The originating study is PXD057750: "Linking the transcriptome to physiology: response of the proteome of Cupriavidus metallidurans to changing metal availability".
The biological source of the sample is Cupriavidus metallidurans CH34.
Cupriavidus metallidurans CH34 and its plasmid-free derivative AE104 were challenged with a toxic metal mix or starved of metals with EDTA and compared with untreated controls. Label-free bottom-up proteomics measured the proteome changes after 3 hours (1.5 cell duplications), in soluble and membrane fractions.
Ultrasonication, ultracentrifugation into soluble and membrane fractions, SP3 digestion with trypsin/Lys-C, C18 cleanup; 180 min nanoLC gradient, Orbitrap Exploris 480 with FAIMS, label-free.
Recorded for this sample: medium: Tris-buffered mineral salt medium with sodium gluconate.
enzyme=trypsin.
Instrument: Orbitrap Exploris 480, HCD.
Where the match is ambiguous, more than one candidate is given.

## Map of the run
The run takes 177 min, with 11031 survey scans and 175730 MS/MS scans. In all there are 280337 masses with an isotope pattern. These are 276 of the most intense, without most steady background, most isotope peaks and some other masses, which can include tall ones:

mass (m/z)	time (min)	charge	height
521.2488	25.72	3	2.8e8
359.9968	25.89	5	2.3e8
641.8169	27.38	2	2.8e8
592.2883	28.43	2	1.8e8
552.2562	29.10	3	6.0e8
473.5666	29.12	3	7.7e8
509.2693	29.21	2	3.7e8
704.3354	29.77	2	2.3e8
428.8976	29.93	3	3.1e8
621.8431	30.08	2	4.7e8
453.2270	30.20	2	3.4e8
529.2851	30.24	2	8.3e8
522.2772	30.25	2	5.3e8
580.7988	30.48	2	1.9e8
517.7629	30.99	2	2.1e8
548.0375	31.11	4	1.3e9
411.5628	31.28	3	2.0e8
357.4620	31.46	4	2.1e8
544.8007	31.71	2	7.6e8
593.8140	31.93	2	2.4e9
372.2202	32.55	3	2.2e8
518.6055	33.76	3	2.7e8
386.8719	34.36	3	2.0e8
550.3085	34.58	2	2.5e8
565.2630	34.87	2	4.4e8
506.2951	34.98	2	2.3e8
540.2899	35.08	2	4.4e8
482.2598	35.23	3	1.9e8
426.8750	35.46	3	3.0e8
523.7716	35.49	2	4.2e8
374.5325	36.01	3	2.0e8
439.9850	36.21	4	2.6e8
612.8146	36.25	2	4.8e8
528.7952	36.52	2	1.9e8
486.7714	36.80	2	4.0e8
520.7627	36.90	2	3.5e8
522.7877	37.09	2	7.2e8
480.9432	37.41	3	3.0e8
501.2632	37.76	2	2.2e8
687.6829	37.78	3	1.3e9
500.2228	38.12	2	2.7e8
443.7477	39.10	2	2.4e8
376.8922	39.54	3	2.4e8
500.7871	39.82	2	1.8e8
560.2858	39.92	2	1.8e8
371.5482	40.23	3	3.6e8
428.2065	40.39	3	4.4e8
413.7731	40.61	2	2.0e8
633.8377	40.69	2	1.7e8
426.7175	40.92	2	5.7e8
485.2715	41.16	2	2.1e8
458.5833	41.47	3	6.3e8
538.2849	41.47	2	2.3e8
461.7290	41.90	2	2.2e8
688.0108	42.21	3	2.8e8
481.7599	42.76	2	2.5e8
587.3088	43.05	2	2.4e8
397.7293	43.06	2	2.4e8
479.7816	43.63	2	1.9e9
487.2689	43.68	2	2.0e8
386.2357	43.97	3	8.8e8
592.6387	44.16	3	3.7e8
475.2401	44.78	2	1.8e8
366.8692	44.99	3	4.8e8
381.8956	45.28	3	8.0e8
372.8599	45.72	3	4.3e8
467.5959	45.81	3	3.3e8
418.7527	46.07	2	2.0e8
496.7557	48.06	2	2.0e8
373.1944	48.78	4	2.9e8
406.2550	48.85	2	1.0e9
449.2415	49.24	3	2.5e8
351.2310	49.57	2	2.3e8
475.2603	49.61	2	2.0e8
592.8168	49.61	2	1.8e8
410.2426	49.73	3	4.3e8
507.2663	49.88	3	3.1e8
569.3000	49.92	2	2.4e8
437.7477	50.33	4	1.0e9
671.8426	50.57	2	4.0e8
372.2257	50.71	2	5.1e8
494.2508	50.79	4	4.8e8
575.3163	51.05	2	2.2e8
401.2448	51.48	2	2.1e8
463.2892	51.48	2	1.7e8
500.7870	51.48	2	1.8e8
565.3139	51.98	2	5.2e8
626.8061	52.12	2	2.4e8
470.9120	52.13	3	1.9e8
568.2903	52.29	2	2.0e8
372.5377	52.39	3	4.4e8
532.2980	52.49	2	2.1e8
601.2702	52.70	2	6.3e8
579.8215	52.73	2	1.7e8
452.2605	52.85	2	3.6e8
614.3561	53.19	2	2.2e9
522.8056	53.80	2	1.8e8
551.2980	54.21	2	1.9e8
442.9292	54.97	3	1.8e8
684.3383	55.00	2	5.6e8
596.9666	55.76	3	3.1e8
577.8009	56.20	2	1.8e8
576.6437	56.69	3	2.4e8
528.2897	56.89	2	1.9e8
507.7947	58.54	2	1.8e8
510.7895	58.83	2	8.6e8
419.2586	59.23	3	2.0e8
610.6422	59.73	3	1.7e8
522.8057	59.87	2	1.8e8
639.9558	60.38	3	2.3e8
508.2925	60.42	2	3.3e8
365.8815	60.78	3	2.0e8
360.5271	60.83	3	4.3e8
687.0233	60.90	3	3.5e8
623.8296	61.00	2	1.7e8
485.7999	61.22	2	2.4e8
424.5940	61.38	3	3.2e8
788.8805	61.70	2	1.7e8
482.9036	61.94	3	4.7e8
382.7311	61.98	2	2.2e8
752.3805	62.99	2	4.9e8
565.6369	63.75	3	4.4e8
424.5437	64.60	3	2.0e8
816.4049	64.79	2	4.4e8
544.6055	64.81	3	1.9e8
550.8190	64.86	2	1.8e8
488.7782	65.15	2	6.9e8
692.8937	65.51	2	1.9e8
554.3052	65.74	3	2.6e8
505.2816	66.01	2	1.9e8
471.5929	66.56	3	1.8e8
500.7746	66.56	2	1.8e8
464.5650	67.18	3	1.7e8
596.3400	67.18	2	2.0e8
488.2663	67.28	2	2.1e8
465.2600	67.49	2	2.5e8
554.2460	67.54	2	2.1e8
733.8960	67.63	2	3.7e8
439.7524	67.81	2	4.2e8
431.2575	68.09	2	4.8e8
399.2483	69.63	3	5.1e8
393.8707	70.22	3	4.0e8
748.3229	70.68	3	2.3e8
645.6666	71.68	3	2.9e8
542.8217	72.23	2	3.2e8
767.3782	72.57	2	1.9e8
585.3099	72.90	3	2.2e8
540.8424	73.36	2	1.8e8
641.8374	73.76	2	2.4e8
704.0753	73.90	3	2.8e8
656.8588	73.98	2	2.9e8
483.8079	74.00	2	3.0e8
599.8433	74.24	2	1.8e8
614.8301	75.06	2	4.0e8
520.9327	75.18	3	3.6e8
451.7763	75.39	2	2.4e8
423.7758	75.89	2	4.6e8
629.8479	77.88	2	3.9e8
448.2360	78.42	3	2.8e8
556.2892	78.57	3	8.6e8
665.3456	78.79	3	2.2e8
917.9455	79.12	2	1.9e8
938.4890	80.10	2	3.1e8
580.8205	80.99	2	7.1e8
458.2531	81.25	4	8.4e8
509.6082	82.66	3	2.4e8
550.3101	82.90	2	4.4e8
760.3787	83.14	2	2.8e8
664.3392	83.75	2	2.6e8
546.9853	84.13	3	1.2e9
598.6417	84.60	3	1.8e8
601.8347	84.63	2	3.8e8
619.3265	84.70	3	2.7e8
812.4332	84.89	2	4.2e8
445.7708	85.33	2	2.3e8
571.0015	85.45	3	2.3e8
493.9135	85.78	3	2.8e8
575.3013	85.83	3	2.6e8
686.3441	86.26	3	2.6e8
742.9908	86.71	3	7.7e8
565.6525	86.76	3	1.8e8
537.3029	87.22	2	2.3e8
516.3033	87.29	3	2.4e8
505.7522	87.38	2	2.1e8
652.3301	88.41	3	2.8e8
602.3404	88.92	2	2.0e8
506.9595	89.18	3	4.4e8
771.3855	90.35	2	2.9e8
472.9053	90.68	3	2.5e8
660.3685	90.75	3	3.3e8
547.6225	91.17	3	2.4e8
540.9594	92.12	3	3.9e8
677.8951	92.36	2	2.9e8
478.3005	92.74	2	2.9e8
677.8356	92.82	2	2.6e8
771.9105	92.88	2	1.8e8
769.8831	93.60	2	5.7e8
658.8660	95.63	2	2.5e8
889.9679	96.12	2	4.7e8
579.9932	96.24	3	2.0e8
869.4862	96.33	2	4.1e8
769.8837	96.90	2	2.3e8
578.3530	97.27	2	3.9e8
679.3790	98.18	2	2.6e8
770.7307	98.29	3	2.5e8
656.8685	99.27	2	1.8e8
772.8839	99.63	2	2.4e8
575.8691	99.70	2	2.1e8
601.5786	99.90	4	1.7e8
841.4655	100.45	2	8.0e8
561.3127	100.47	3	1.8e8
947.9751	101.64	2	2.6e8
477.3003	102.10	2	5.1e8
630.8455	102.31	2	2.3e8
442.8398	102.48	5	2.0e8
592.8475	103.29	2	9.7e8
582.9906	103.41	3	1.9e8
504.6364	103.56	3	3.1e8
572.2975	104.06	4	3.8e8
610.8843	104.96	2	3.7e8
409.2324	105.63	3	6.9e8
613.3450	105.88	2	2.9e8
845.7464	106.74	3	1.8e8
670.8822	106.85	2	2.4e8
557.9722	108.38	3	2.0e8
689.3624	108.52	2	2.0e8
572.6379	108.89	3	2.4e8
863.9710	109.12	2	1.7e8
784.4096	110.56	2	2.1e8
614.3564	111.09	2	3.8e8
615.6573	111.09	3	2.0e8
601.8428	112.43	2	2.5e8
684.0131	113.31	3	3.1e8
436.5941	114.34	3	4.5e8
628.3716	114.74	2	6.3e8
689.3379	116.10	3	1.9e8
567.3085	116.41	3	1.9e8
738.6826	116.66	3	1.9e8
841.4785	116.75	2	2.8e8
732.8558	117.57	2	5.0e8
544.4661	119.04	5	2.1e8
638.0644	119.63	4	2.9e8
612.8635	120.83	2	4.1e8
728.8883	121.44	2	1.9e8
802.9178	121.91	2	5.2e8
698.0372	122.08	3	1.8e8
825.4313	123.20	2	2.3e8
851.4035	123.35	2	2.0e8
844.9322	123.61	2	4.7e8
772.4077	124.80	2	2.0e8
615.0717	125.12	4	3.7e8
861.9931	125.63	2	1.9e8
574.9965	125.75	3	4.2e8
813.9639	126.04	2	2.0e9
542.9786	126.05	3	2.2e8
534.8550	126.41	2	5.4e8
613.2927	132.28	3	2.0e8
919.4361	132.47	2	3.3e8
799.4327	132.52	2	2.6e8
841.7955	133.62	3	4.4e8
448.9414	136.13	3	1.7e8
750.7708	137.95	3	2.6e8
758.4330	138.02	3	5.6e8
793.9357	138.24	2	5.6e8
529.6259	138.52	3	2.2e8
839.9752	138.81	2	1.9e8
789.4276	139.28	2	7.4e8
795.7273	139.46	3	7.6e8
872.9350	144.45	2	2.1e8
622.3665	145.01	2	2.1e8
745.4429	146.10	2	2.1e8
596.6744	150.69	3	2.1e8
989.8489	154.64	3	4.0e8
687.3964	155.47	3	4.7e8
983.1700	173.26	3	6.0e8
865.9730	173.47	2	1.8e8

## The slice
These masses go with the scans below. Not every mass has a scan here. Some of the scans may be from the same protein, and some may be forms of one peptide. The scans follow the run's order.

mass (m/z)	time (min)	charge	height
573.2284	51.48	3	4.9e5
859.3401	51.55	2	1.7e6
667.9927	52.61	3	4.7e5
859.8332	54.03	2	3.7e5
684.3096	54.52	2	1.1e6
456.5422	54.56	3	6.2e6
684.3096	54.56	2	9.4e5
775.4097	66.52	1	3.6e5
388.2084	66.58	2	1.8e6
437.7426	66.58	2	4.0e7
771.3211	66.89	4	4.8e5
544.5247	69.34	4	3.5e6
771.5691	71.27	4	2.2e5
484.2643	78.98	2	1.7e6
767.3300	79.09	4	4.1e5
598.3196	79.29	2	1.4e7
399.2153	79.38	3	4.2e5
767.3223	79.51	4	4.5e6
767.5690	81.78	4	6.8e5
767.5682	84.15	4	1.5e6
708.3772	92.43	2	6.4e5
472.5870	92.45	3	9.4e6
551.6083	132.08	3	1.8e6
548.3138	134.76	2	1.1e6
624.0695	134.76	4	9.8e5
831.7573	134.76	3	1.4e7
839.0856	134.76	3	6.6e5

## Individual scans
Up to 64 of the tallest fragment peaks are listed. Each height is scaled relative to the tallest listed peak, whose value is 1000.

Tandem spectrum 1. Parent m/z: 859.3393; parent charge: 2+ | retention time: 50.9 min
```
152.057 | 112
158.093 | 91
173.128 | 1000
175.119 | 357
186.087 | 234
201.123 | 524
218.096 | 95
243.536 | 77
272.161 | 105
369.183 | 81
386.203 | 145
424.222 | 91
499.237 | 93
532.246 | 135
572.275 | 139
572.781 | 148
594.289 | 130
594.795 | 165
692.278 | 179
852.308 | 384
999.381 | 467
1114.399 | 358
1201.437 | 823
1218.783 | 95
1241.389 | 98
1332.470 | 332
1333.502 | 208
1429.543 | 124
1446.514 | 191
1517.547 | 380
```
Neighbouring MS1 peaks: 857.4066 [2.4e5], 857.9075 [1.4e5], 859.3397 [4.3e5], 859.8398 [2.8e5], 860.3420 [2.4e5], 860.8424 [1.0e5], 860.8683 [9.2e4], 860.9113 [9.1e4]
Call: TVANMSDFC[Carbamidomethyl]C[Carbamidomethyl]GANDR
Match probability: 99%
Peak annotations:
173.13  a2
1201.44  y10
201.12  b2
999.38  y8
852.31  y7
1517.55  y13
1114.40  y9
175.12  y1
1332.47  y11
186.09  internal AN
1446.51  y12
692.28  y6
386.20  b4
532.25  y5
272.16  b3
499.24  b5-H2O
158.09  y1-NH3

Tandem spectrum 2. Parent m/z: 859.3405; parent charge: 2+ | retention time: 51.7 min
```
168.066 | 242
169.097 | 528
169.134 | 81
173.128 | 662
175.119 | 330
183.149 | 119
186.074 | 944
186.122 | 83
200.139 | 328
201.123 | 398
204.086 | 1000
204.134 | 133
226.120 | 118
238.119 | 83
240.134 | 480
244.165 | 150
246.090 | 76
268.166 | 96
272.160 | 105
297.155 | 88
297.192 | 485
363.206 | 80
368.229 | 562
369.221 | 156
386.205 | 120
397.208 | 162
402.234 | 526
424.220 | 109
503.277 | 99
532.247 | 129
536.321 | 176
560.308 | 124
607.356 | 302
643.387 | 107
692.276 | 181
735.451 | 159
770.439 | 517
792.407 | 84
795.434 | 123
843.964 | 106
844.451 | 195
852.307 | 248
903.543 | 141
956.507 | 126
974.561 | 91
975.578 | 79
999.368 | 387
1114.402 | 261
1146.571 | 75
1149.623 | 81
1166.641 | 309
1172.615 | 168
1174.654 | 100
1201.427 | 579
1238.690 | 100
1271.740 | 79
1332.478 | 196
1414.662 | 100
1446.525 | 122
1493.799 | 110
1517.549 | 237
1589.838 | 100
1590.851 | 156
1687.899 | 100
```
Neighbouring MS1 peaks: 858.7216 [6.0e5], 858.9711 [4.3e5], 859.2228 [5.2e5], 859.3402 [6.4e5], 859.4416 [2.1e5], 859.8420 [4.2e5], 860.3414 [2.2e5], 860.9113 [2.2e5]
Same precursor as scan 1. Shared peaks include scan 1's y6, y7, y8, y9, y10, y11, y12 and y13.
Call: TVANMSDFC[Carbamidomethyl]C[Carbamidomethyl]GANDR
Match probability: 99%
Peak annotations:
173.13  a2
1201.43  y10
201.12  b2
999.37  y8
175.12  y1
1114.40  y9
852.31  y7
1517.55  y13
1332.48  y11
692.28  y6
244.17  a3
532.25  y5
1446.53  y12
386.21  b4
272.16  b3

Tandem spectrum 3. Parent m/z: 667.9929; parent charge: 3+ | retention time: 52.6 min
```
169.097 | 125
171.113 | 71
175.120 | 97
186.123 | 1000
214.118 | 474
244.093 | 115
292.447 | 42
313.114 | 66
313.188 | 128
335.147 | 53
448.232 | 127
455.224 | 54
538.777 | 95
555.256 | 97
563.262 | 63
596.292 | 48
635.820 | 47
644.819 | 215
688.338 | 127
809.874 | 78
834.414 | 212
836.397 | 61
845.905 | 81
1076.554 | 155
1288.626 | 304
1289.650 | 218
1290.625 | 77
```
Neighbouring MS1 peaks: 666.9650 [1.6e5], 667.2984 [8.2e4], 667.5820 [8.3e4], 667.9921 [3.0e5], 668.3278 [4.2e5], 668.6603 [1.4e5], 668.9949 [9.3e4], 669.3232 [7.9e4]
Call: NVVAGDASPDGK[Carbamidomethyl]GTLDIC[Carbamidomethyl]R
Match probability: 70%
Could also be: none of these 30%
Peak annotations:
186.12  a2
214.12  b2
1288.63  y11
644.82  y11++
834.41  y7
1076.55  y9
313.19  b3
448.23  y3
688.34  y12++
244.09  internal AGD
175.12  y1
538.78  y9++
809.87  y15++
171.11  internal VA
563.26  y4
836.40  y16-H2O++
455.22  internal PDGK[Carbamidomethyl]
335.15  y2
596.29  y10++
635.82  y11-H2O++

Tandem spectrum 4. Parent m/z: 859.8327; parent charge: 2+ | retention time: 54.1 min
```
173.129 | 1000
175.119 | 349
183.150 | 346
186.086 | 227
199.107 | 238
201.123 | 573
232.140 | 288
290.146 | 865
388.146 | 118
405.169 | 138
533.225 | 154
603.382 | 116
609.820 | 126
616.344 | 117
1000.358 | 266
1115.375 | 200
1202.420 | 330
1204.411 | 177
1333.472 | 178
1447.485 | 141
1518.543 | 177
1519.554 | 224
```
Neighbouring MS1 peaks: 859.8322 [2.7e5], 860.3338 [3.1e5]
Against scan 2, the neutral mass is about 0.98 Da heavier. Recurring here: scan 2's b2 and y1. Moved by the same mass: that scan's y5 to 533.23, y8 to 1000.36, y9 to 1115.38, y10 to 1202.42, y11 to 1333.47.
Call: TVANMSDFC[Carbamidomethyl]C[Carbamidomethyl]GAN[Deamidated]DR
Match probability: 99%
Peak annotations:
173.13  a2
290.15  y2
201.12  b2
175.12  y1
1202.42  y10
1000.36  y8
186.09  internal AN
1519.55  y13 isotope
1115.38  y9
1333.47  y11
1518.54  y13
533.23  y5
1447.49  y12
405.17  y3
388.15  y3-NH3

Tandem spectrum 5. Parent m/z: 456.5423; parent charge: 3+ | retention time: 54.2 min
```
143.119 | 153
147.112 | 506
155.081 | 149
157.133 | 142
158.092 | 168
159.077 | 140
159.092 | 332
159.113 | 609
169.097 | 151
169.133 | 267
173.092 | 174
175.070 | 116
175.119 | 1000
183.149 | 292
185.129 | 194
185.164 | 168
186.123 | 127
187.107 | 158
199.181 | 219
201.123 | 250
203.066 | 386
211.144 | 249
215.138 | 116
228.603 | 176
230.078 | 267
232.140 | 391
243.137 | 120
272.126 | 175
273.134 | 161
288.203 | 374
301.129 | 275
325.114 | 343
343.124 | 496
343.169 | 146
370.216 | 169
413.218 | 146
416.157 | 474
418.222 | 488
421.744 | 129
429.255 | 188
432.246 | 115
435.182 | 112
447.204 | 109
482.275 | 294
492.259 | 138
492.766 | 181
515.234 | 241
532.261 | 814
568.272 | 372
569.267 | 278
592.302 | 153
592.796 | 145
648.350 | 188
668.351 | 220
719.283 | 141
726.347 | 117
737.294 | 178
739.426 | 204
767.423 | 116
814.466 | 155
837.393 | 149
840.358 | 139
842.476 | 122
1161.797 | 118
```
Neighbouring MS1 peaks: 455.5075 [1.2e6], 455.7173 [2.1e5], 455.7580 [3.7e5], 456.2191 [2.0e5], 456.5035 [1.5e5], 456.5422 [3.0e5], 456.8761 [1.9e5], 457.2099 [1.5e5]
Call: DYHYTGVNWGR
Match probability: 95%
Peak annotations:
175.12  y1
532.26  y4
418.22  y3
416.16  b3
232.14  y2
159.09  imm W
515.23  y4-NH3
737.29  b6
158.09  y1-NH3
719.28  b6-H2O

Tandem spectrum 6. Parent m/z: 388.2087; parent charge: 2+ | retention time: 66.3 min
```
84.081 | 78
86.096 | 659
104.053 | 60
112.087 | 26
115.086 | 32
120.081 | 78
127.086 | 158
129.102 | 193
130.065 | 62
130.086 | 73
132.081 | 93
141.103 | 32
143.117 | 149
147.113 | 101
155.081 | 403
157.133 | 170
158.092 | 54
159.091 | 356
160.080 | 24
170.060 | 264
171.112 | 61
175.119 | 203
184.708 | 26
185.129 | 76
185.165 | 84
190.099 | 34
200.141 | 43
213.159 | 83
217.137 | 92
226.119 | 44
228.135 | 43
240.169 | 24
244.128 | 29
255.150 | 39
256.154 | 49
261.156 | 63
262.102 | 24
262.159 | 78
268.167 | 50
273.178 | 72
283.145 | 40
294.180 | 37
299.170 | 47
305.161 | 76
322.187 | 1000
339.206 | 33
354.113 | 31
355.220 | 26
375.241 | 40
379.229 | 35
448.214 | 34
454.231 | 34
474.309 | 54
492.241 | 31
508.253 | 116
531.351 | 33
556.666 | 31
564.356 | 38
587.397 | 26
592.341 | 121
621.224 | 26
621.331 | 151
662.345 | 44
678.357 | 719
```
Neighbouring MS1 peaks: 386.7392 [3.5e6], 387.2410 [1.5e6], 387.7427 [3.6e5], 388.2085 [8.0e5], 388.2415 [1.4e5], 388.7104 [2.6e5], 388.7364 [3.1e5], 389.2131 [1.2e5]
Call: PGLADFR
Match probability: 99%
Peak annotations:
322.19  y2
678.36  y6
86.10  imm L/I
155.08  b2
175.12  y1
157.13  internal LA-CO
127.09  a2
621.33  y5
143.12  internal GL-CO
508.25  y4
120.08  imm F
185.13  internal LA
305.16  y2-NH3
171.11  internal GL
158.09  y1-NH3
268.17  b3
454.23  b5
339.21  b4
112.09  imm R-NH3
240.17  a3

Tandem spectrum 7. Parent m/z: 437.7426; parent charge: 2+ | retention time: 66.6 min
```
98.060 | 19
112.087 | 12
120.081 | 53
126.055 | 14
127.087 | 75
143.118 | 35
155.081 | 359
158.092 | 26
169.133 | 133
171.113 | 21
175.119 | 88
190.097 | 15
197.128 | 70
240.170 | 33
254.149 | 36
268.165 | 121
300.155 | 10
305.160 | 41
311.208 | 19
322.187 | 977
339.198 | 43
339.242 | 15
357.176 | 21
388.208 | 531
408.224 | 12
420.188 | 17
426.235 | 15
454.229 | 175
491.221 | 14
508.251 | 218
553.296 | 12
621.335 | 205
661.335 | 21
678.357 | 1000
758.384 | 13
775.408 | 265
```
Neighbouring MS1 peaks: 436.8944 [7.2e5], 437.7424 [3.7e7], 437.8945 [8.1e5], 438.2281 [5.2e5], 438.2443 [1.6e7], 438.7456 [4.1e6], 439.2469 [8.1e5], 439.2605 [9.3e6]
Compared with scan 6, the neutral mass is about 99.07 Da heavier. The two peak together, so the shorter may have broken off the longer in the ion source. Recurring here: that scan's y1, y2, y4, y5 and y6. Moved by the same mass: scan 6's b2 to 254.15 (b3 here), b5 to 553.30 (b6 here).
Call: VPGLADFR
Match probability: 99%
Peak annotations:
678.36  y6
322.19  y2
388.21  y7++
155.08  internal PG
775.41  y7
508.25  y4
621.34  y5
454.23  internal PGLAD
169.13  a2
268.17  internal PGL
175.12  y1
127.09  internal PG-CO
197.13  b2
120.08  imm F
305.16  y2-NH3
254.15  b3
143.12  internal GL-CO
158.09  y1-NH3
661.34  y6-NH3
171.11  internal GL
357.18  internal GLAD
420.19  y3-NH3
491.22  y4-NH3
758.38  y7-NH3
553.30  b6
112.09  imm R-NH3
300.16  internal LAD

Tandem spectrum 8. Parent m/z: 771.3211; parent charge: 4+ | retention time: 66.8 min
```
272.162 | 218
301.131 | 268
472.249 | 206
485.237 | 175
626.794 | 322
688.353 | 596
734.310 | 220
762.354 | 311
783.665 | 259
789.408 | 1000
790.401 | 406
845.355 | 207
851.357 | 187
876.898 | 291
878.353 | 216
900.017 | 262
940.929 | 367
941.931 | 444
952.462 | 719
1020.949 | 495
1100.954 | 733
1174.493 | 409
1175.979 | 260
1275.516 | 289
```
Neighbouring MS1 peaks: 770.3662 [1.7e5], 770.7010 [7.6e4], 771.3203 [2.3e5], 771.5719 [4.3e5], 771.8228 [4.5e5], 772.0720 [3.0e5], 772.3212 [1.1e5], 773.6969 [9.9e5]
Call: TVANM[Oxidation]SDFC[Carbamidomethyl]C[Carbamidomethyl]GANDRDYHYTGVNWGR
Match probability: 90%
Peak annotations:
789.41  y7
1100.95  y18++
952.46  y8
688.35  y6
1020.95  y17++
1174.49  y19++
940.93  y16++
626.79  y10++
762.35  y12++
876.90  y14++
1275.52  y21++
301.13  internal YH
734.31  y18+++
272.16  b3

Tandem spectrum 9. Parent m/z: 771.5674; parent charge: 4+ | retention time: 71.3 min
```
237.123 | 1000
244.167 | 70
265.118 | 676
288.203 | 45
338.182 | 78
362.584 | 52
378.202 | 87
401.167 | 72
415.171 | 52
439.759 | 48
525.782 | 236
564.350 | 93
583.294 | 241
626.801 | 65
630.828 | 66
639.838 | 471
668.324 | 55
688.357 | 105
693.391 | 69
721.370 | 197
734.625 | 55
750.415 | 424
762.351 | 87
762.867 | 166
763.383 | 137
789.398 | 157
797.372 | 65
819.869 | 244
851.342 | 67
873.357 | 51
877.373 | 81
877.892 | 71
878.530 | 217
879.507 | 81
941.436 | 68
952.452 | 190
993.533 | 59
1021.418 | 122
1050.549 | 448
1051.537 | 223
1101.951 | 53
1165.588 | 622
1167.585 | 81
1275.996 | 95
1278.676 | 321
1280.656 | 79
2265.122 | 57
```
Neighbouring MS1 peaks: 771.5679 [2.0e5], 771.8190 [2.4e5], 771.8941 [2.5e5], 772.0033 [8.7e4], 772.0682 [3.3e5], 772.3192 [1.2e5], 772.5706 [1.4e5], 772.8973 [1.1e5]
Compared with scan 8, the neutral mass is about 0.99 Da heavier. Recurring here: scan 8's y6, y7, y8, y10++ and y12++. Moved by the same mass, divided by the ion's charge: scan 8's y14++ to 877.37, y17++ to 1021.42, y18+++ to 734.63, y21++ to 1276.00.
Call: TVANM[Oxidation]SDFC[Carbamidomethyl]C[Carbamidomethyl]GAN[Deamidated]DRDYHYTGVNWGR
Match probability: 90%
Peak annotations:
819.87  y13++
952.45  y8
789.40  y7
1021.42  y17++
688.36  y6
1276.00  y21++
762.35  y12++
877.37  y14++
244.17  a3
851.34  b22+++
626.80  y10++
734.63  y18+++

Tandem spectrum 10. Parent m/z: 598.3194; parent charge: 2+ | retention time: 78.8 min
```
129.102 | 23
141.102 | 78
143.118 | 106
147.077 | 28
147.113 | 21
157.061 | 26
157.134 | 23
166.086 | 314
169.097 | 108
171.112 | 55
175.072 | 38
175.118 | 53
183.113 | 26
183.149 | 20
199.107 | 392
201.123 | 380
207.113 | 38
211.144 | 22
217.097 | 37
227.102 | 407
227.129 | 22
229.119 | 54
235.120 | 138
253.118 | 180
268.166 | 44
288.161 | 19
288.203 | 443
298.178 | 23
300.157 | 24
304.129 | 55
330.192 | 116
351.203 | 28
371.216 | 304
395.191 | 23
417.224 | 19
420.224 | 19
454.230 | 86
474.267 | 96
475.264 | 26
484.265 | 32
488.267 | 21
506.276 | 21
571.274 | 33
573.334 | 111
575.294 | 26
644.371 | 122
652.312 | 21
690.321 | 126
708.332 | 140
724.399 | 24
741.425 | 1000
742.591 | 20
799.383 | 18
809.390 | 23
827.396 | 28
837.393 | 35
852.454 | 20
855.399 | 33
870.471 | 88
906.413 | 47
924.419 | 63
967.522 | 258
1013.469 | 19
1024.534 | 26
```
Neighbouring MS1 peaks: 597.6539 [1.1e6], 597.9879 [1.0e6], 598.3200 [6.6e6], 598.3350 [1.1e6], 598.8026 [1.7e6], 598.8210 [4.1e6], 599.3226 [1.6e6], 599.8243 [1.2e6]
Call: DLPEPAVADLR
Match probability: 99%
Peak annotations:
741.43  y7
288.20  y2
227.10  internal PE
199.11  internal PE-CO
201.12  a2
371.22  y7++
967.52  y9
644.37  y6
573.33  y5
169.10  internal PA
143.12  internal AV-CO
474.27  y4
870.47  y8
454.23  internal PAVAD
141.10  internal PA-CO
171.11  internal AV
229.12  b2
175.12  y1
268.17  internal PAV
484.27  y9++
475.26  y9-H2O++
724.40  y7-NH3
395.19  internal PEPA
298.18  a3
211.14  internal LP
183.15  internal LP-CO
852.45  y8-H2O
Likely also present: IADVFGPGMYK, charge 2, m/z 599.30; its peaks: y1 147.11, b3 300.16, y6 652.31, y7 799.38, y9 1013.47

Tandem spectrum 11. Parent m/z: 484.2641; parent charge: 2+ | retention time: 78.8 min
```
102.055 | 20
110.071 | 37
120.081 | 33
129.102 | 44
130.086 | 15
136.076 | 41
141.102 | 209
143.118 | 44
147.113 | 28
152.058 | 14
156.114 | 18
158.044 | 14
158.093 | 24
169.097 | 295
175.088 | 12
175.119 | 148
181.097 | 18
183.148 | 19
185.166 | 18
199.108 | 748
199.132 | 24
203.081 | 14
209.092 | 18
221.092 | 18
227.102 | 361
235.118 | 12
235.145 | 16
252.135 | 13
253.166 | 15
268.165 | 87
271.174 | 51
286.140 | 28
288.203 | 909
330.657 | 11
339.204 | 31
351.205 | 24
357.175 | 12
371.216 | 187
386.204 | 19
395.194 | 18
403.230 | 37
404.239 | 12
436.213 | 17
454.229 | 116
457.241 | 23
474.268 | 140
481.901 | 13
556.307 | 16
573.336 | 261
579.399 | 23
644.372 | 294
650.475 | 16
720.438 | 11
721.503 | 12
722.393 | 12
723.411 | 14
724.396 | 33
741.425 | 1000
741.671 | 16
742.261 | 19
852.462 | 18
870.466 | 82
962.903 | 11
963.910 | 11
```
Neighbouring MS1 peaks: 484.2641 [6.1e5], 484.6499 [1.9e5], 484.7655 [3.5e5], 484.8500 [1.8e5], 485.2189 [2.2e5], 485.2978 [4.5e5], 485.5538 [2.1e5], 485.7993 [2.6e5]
Against scan 10, the neutral mass is about 228.11 Da lighter. Shared peaks include scan 10's y1, y2, y4, y5, y6, y7, y7++ and y8.
Call: PEPAVADLR
Match probability: 99%
Peak annotations:
741.43  y7
288.20  y2
199.11  a2
227.10  b2
169.10  internal PA
644.37  y6
573.34  y5
141.10  internal PA-CO
371.22  y7++
175.12  y1
474.27  y4
454.23  internal PAVAD
268.17  internal PAV
870.47  y8
271.17  y2-NH3
403.23  y3
724.40  y7-NH3
339.20  internal PAVA
286.14  internal VAD
158.09  y1-NH3
457.24  y4-NH3
102.06  imm E
386.20  y3-NH3
209.09  b2-H2O
852.46  y8-H2O
395.19  b4
556.31  y5-NH3
723.41  y7-H2O
357.18  internal AVAD

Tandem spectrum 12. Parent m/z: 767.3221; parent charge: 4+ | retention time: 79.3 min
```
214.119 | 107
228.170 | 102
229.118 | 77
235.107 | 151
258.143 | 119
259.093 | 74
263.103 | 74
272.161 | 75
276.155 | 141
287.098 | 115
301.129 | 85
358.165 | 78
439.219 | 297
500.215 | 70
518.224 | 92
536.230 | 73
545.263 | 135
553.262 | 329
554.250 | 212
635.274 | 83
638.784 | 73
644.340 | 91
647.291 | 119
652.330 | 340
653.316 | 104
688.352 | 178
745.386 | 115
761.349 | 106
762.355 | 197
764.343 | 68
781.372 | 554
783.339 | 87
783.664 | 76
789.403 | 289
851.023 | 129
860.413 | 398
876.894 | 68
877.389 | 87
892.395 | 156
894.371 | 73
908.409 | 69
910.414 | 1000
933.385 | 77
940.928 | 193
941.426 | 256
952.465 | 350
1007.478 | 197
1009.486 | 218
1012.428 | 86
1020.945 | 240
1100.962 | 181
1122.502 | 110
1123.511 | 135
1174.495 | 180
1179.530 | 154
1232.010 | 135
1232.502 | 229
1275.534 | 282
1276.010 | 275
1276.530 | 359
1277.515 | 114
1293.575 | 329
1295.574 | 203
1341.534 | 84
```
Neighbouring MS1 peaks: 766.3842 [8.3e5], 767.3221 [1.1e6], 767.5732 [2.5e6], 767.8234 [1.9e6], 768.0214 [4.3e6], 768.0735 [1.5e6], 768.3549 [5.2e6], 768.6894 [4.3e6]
Relative to scan 8, this peptide measures about 16.00 Da lighter. Recurring here: scan 8's y8, y12++, y14++, y16++, y17++, y18++, y19++ and y21++.
Call: TVANMSDFC[Carbamidomethyl]C[Carbamidomethyl]GANDRDYHYTGVNWGR
Match probability: 99%
Peak annotations:
952.47  y8
789.40  y7
1275.53  y21++
941.43  y16++ isotope
1020.95  y17++
1232.50  y20++ isotope
762.36  y12++
940.93  y16++
1100.96  y18++
1174.50  y19++
688.35  y6
1232.01  y20++
545.26  y9++
783.34  y19+++
877.39  y14++ isotope
1012.43  y17-NH3++
272.16  b3
894.37  y22+++
500.22  b5-NH3
876.89  y14++

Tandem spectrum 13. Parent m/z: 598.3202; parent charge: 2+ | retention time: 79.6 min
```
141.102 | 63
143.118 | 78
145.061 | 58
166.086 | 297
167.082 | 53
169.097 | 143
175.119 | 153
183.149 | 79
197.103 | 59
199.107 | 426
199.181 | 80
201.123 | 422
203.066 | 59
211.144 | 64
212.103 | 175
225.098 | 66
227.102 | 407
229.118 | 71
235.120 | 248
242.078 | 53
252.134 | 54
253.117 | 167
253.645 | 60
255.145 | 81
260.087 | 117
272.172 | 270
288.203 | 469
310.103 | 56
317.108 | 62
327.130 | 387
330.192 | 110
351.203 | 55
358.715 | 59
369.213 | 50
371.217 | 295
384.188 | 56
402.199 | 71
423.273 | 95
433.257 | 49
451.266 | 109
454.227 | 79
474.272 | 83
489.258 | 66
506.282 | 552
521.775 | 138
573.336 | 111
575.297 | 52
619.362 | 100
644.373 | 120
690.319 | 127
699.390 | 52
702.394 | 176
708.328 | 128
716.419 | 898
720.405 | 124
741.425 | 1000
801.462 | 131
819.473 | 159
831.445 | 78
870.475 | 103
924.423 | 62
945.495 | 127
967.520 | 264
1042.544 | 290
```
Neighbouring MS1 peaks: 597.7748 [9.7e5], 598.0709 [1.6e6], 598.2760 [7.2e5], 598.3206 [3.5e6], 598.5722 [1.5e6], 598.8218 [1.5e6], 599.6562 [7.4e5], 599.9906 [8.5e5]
The same precursor as scan 10. The peaks in common include scan 10's y2, y4, y5, y6, y7, y7++, y8 and y9.
Call: DLPEPAVADLR
Match probability: 99%
Peak annotations:
741.43  y7
288.20  y2
201.12  a2
371.22  y7++
967.52  y9
175.12  y1
644.37  y6
573.34  y5
870.48  y8
474.27  y4
454.23  internal PAVAD
229.12  b2

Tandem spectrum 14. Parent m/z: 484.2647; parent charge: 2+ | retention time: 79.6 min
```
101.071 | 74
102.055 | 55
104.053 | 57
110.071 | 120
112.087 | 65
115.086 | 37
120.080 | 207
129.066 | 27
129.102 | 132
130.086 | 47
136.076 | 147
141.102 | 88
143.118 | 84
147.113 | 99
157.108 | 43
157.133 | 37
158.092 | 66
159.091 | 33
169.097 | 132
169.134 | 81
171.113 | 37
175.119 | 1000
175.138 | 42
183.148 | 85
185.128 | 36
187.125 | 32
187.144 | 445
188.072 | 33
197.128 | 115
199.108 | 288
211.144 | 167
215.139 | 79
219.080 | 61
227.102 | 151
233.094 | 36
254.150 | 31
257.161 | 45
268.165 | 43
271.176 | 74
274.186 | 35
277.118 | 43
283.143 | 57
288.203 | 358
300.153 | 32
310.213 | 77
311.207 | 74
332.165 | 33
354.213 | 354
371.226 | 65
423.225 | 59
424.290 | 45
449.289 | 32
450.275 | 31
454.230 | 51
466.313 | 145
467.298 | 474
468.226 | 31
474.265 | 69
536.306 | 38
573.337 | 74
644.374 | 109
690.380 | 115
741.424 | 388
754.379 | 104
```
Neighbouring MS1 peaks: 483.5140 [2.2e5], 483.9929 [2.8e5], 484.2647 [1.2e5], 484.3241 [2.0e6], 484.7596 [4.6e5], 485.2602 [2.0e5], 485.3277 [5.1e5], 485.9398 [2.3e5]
Same precursor as scan 11. Shared peaks include that scan's b2, y1, y2, y4, y5, y6 and y7.
Call: PEPAVADLR
Match probability: 99%
Peak annotations:
175.12  y1
741.42  y7
288.20  y2
199.11  a2
227.10  b2
644.37  y6
573.34  y5
271.18  y2-NH3
474.27  y4
158.09  y1-NH3
112.09  imm R-NH3
102.06  imm E
454.23  internal PAVAD
268.17  internal PAV
157.11  y1-H2O
300.15  internal ADL

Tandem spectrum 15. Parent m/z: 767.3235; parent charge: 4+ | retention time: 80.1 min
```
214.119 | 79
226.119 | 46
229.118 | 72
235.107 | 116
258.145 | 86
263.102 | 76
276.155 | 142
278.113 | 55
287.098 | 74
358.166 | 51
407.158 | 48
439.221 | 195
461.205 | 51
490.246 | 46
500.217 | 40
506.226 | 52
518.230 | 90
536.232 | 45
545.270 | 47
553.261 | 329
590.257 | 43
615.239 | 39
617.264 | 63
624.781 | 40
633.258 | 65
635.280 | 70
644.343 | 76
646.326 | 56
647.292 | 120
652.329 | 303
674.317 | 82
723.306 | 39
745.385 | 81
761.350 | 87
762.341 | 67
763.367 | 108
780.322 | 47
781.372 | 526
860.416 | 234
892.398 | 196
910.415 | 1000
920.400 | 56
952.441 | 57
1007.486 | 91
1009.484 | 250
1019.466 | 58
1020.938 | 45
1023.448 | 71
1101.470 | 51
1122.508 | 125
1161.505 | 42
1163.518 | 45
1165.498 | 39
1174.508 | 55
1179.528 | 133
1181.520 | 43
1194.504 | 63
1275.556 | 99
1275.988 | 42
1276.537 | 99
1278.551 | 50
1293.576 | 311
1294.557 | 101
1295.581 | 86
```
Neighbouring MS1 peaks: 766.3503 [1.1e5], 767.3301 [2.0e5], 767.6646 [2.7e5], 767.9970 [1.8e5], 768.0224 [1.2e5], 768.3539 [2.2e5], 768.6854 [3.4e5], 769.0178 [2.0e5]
Same precursor as scan 12. Recurring here: that scan's y9++, y17++ and y19++.
Call: TVANMSDFC[Carbamidomethyl]C[Carbamidomethyl]GANDRDYHYTGVNWGR
Match probability: 60%
Could also be: none of these 40%
Peak annotations:
1174.51  y19++
545.27  y9++
1020.94  y17++
500.22  b5-NH3
1165.50  y19-H2O++

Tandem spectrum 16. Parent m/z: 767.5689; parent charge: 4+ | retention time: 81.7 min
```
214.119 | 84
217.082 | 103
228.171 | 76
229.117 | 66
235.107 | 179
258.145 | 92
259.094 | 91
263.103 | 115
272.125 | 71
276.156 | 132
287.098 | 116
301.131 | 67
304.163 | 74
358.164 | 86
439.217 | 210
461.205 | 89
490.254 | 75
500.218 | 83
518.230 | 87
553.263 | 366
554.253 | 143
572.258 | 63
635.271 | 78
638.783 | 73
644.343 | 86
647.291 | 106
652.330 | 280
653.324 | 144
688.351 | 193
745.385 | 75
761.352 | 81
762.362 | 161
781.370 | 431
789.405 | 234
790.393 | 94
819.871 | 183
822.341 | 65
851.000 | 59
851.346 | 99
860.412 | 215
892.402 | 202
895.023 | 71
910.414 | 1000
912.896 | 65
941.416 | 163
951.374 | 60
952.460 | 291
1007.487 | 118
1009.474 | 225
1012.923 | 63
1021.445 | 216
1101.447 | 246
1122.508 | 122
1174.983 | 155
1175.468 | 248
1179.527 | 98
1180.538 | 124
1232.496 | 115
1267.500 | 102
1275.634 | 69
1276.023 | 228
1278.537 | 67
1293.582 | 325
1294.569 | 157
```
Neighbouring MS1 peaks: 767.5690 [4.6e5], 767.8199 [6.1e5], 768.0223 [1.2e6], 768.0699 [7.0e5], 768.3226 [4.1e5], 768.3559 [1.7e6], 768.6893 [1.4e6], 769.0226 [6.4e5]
Relative to scan 12, the neutral mass is about 0.99 Da heavier. The peaks in common include that scan's y6, y7, y8 and y12++. Shifted by that mass, divided by the ion's charge: that scan's y16++ to 941.42, y17++ to 1021.45, y18++ to 1101.45, y19++ to 1174.98, y20++ to 1232.50.
Call: TVANMSDFC[Carbamidomethyl]C[Carbamidomethyl]GAN[Deamidated]DRDYHYTGVNWGR
Match probability: 90%
Peak annotations:
952.46  y8
1101.45  y18++
789.41  y7
1276.02  y21++
1021.45  y17++
688.35  y6
819.87  y13++
941.42  y16++
762.36  y12++
1174.98  y19++
1232.50  y20++
1267.50  y21-NH3++
258.15  internal TGV
500.22  b5-NH3
912.90  y15++
1012.92  y17-NH3++
572.26  internal RDYH
851.00  y21+++

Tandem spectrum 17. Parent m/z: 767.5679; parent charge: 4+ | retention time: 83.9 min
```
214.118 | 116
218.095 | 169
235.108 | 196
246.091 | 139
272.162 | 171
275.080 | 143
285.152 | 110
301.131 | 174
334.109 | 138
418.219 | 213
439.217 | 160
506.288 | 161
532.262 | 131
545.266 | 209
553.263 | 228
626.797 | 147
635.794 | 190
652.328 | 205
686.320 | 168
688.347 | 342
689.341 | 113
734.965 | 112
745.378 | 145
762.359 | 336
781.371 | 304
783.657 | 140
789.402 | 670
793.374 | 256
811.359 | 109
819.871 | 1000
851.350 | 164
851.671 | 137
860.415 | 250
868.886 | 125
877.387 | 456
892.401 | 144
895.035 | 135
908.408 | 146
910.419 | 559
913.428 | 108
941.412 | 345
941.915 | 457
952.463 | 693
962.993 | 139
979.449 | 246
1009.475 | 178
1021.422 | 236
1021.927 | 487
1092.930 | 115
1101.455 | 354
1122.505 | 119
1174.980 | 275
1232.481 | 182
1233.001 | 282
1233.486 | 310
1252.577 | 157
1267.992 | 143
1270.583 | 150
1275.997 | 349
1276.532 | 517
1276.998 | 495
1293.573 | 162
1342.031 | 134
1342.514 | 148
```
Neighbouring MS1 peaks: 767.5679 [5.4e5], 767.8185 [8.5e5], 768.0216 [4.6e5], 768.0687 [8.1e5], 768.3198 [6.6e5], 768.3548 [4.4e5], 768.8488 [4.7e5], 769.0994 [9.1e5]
Same precursor as scan 16, but 2 min later. Shared peaks include scan 16's y12++, y13++, y16++, y17++, y18++, y19++, y20++ and y21++.
Call: TVANMSDFC[Carbamidomethyl]C[Carbamidomethyl]GAN[Deamidated]DRDYHYTGVNWGR
Match probability: 99%
Peak annotations:
819.87  y13++
952.46  y8
789.40  y7
1021.93  y17++ isotope
941.92  y16++ isotope
877.39  y14++
1101.46  y18++
1276.00  y21++
941.41  y16++
688.35  y6
762.36  y12++
1174.98  y19++
1021.42  y17++
418.22  y3
545.27  y9++
1232.48  y20++
301.13  internal YH
272.16  b3
218.10  internal NM-CO
1252.58  y10
626.80  y10++
783.66  y19+++
246.09  internal NM
334.11  internal MSD
532.26  y4
868.89  y14-NH3++
214.12  internal VN
1092.93  y18-NH3++
811.36  y13-NH3++

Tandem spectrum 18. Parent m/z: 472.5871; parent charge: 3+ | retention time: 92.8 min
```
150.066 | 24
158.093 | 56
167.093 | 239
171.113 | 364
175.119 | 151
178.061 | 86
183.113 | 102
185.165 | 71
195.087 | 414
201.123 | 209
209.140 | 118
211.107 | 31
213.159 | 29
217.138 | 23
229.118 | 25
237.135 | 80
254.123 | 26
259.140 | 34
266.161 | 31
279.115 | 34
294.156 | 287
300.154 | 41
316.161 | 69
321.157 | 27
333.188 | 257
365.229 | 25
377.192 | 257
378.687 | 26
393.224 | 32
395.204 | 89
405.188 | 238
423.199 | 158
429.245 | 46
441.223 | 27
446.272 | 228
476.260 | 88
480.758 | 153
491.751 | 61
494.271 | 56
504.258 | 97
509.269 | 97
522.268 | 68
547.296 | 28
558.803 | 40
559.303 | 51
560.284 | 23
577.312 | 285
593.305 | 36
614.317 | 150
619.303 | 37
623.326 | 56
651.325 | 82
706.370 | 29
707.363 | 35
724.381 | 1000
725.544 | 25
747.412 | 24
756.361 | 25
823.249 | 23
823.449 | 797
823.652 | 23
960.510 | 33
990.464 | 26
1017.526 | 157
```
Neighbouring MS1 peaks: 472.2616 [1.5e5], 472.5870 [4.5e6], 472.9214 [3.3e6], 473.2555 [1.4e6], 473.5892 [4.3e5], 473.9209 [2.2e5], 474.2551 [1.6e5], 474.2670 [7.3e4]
Call: GIEVGHVFMLGTR
Match probability: 99%
Peak annotations:
724.38  y6
823.45  y7
195.09  internal GH
171.11  b2
294.16  internal VGH
577.31  y5
333.19  y3
167.09  internal GH-CO
446.27  y4
201.12  internal EV-CO
423.20  internal EVGH
1017.53  y9
480.76  y8++
175.12  y1
614.32  y11-H2O++
209.14  internal HV-CO
509.27  y9++
237.14  internal HV
316.16  y3-NH3
623.33  y11++
158.09  y1-NH3
559.30  y5-H2O
429.25  y4-NH3
300.15  b3
558.80  y10++
593.31  b6
279.12  internal FM
259.14  y2-NH3
960.51  y8
393.22  internal VGHV
211.11  internal EV-H2O
706.37  y6-H2O
441.22  internal GHVF
229.12  internal EV
560.28  y5-NH3

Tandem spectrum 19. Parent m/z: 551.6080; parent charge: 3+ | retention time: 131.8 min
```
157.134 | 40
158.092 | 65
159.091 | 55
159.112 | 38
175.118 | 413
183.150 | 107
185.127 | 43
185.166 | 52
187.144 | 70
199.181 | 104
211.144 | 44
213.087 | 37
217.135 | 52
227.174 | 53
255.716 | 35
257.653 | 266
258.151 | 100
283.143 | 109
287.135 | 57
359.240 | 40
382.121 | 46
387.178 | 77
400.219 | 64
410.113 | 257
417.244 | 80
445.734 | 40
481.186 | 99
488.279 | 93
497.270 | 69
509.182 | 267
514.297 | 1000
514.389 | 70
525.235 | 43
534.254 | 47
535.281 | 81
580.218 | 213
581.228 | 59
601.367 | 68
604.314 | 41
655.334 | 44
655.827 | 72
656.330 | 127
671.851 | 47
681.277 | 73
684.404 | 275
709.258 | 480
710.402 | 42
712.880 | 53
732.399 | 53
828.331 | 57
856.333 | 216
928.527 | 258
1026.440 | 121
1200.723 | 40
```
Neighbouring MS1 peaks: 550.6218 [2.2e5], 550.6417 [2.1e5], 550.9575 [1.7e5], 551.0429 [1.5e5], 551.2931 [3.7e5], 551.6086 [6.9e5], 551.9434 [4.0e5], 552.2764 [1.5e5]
Call: C[Pyro-carbamidomethyl]EHVAEFLGIPLER
Match probability: 70%
Could also be: none of these 30%
Peak annotations:
514.30  y4
709.26  b6
175.12  y1
684.40  y6
509.18  b4
257.65  y4++
410.11  b3
856.33  b7
580.22  b5
1026.44  b9
183.15  internal IP-CO
481.19  a4
417.24  y3
497.27  y4-NH3
158.09  y1-NH3
400.22  y3-NH3
287.14  y2-NH3
828.33  a7
382.12  a3
211.14  internal IP

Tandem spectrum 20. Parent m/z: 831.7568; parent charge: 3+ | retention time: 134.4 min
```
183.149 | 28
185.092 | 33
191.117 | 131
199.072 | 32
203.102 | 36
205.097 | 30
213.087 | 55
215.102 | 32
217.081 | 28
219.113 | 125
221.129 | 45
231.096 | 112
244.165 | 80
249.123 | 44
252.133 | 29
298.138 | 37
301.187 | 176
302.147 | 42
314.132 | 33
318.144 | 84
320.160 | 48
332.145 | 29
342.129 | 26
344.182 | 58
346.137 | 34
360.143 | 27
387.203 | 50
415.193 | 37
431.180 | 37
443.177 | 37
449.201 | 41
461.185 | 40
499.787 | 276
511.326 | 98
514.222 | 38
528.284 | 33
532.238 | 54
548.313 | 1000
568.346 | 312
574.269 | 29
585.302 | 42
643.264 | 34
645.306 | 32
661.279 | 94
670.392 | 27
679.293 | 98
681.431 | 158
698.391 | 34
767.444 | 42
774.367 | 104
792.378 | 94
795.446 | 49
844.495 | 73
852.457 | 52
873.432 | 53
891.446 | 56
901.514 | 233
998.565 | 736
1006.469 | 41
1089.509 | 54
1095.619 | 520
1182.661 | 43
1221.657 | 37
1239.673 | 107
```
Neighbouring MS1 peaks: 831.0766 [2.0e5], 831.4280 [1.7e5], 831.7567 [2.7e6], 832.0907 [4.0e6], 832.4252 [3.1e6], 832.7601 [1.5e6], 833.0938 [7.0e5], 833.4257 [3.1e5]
Call: FATETEIVDTFGSPPGYLGPIGPK
Match probability: 99%
Peak annotations:
548.31  y11++
998.57  y10
1095.62  y11
568.35  y6
499.79  y10++
901.51  y9
301.19  y3
681.43  y7
191.12  a2
219.11  b2
231.10  internal TE
1239.67  y13
774.37  b7-H2O
511.33  y5
679.29  b6
792.38  b7
661.28  b6-H2O
318.14  internal PGY
244.17  y2
844.50  y8
344.18  internal TEI
891.45  b8
213.09  internal TE-H2O
532.24  b5-H2O
1089.51  b10-H2O
873.43  b8-H2O
320.16  b3
221.13  internal TF-CO
249.12  internal TF
1182.66  y12
585.30  internal PPGYLG
302.15  b3-H2O
1006.47  b9
449.20  b4
461.19  internal TETE
1221.66  y13-H2O
203.10  internal TE-CO
314.13  internal TET-H2O
185.09  internal SP
528.28  internal PPGYL
215.10  internal VD
199.07  internal DT-H2O
205.10  internal FG
252.13  internal PPG
332.15  internal TET
217.08  internal DT
360.14  internal ETE
342.13  internal ETE-H2O

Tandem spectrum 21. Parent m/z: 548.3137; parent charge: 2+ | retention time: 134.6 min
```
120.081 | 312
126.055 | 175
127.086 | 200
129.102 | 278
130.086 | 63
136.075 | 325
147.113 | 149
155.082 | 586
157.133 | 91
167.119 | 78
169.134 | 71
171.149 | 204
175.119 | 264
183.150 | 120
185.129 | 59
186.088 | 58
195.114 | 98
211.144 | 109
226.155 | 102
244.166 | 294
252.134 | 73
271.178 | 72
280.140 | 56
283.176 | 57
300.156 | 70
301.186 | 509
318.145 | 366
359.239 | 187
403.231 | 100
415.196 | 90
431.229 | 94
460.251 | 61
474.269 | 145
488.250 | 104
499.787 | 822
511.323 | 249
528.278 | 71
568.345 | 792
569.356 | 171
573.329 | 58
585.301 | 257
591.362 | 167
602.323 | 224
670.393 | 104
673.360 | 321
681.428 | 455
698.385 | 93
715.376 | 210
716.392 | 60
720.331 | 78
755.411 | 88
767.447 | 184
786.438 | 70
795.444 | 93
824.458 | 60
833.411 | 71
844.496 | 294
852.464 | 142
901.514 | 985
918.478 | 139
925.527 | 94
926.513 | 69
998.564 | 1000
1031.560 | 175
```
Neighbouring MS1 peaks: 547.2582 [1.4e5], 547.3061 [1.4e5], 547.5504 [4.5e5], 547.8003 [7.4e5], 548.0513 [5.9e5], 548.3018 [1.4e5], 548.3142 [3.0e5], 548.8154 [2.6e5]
Against scan 20, the neutral mass is about 1397.64 Da lighter. The two peak together, so the shorter may have broken off the longer in the ion source. Recurring here: that scan's y3, y5, y6, y7, y8, y9, y10 and y10++.
Call: PPGYLGPIGPK
Match probability: 99%
Peak annotations:
998.56  y10
901.51  y9
499.79  y10++
568.35  y6
155.08  internal PG
301.19  y3
681.43  y7
318.15  internal PGY
136.08  imm Y
844.50  y8
244.17  y2
129.10  y1-H2O
585.30  b6
511.32  y5
127.09  internal PG-CO
767.45  a8
147.11  y1
852.46  b9
183.15  internal PI-CO
211.14  internal PI
488.25  internal PGYLG
226.16  y2-H2O
195.11  b2
431.23  internal PGYL
795.44  b8
415.20  b4
167.12  a2
252.13  b3
528.28  b5
130.09  y1-NH3
283.18  y3-H2O

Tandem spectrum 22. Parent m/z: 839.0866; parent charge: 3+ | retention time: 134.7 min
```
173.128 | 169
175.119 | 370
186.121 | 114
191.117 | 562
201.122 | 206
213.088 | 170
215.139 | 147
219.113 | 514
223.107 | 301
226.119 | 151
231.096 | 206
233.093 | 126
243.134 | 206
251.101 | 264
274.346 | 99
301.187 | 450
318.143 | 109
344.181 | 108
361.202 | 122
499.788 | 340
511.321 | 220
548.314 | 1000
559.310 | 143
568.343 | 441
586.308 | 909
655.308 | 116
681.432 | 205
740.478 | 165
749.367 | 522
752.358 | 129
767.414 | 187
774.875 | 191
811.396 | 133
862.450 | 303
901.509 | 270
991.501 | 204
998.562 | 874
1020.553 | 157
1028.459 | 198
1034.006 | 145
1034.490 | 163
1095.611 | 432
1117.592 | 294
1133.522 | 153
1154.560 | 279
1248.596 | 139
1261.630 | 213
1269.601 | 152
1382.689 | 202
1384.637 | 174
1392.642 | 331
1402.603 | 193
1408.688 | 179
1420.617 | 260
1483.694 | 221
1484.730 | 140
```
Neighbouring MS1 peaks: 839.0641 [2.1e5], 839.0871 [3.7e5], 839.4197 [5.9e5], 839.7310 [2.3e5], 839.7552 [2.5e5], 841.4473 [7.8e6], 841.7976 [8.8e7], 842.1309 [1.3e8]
Call: FATETEIVDTFGSPPGYLGPIGPK and a sodium ion in place of a proton (+21.982 Da), position not fixed by the fragments
Match probability: 40%
Could also be: none of these 60%
Peak annotations:
548.31  y11++
998.56  y10
191.12  a2
219.11  b2
301.19  y3
568.34  y6
1095.61  y11
499.79  y10++
862.45  y17++
901.51  y9
1420.62  b13
511.32  y5
231.10  internal TE
243.13  internal EI
681.43  y7
1028.46  b9
1402.60  b13-H2O
213.09  internal TE-H2O
215.14  internal EI-CO
1034.01  y20++
318.14  internal PGY
344.18  internal TEI

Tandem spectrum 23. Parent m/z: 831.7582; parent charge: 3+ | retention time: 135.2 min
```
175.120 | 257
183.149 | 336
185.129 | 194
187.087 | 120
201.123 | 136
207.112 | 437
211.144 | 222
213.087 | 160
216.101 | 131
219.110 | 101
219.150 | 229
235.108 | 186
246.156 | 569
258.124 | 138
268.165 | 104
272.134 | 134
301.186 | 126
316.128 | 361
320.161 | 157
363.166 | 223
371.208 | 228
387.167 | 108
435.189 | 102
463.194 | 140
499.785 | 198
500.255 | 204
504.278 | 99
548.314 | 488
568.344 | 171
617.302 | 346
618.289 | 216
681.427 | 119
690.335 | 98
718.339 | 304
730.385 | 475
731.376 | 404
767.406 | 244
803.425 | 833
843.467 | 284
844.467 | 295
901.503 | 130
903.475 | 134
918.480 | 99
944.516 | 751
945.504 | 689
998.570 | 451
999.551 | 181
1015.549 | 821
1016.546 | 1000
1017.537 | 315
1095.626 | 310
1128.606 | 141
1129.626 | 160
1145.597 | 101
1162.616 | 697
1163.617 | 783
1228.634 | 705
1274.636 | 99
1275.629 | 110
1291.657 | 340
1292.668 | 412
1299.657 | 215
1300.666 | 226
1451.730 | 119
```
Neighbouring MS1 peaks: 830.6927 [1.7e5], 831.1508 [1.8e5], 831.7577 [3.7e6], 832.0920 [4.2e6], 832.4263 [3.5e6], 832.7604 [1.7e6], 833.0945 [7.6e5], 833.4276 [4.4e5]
Same precursor as scan 20. The peaks in common include scan 20's y3, y6, y7, y9, y10, y10++, y11 and y11++.
Call: FATETEIVDTFGSPPGYLGPIGPK
Match probability: 90%
Peak annotations:
548.31  y11++
998.57  y10
1095.63  y11
499.79  y10++
568.34  y6
320.16  b3
901.50  y9
301.19  y3
681.43  y7
219.11  b2
Likely also present: LAWEFATILNQEAR, charge 2, m/z 831.44; its peaks: y1 175.12, b2 185.13, y2 246.16, b3 371.21, y5 617.30, y6 730.39, y7 843.47, y8 944.52, y9 1015.55, y10 1162.62, y11 1291.66

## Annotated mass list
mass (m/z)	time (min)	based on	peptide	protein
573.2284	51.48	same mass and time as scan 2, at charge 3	TVANMSDFC[Carbamidomethyl]C[Carbamidomethyl]GANDR	proS
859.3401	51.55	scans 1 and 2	TVANMSDFC[Carbamidomethyl]C[Carbamidomethyl]GANDR	proS
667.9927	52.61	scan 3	NVVAGDASPDGK[Carbamidomethyl]GTLDIC[Carbamidomethyl]R (uncertain)	proS, if the peptide is right
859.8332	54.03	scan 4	TVANMSDFC[Carbamidomethyl]C[Carbamidomethyl]GAN[Deamidated]DR	proS
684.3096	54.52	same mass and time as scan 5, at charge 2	DYHYTGVNWGR	proS
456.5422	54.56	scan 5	DYHYTGVNWGR	proS
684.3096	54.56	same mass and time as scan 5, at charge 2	DYHYTGVNWGR	proS
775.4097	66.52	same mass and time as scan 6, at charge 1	PGLADFR	proS
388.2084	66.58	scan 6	PGLADFR	proS
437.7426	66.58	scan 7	VPGLADFR	proS
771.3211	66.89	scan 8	TVANM[Oxidation]SDFC[Carbamidomethyl]C[Carbamidomethyl]GANDRDYHYTGVNWGR	proS
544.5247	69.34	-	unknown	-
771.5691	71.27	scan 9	TVANM[Oxidation]SDFC[Carbamidomethyl]C[Carbamidomethyl]GAN[Deamidated]DRDYHYTGVNWGR	proS
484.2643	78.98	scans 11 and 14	PEPAVADLR	proS
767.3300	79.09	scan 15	TVANMSDFC[Carbamidomethyl]C[Carbamidomethyl]GANDRDYHYTGVNWGR (uncertain)	proS, if the peptide is right
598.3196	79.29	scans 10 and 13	DLPEPAVADLR	proS
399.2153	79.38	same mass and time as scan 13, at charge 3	DLPEPAVADLR	proS
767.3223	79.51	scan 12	TVANMSDFC[Carbamidomethyl]C[Carbamidomethyl]GANDRDYHYTGVNWGR	proS
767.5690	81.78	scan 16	TVANMSDFC[Carbamidomethyl]C[Carbamidomethyl]GAN[Deamidated]DRDYHYTGVNWGR	proS
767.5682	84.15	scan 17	TVANMSDFC[Carbamidomethyl]C[Carbamidomethyl]GAN[Deamidated]DRDYHYTGVNWGR	proS
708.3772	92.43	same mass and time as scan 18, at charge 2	GIEVGHVFMLGTR	proS
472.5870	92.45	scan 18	GIEVGHVFMLGTR	proS
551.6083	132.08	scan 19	C[Pyro-carbamidomethyl]EHVAEFLGIPLER (uncertain)	proS, if the peptide is right
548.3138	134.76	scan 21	PPGYLGPIGPK	proS
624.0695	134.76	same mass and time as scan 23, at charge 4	FATETEIVDTFGSPPGYLGPIGPK	proS
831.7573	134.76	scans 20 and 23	FATETEIVDTFGSPPGYLGPIGPK	proS
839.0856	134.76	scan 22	FATETEIVDTFGSPPGYLGPIGPK with a sodium ion in place of a proton (+21.982 Da); the site is not settled (only a guess)	proS, if the peptide is right

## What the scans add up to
- Scans 1, 2, 4, 5, 6, 7, 8, 9, 10, 11, 12, 13, 14, 16, 17, 18, 20, 21 and 23: 10 peptides of Proline--tRNA ligase (proS, Q1LIQ4). These scans cover residues 312-343, 353-389 and 409-421 of its 573 residues. Scans 3, 15, 19 and 22 may belong here too.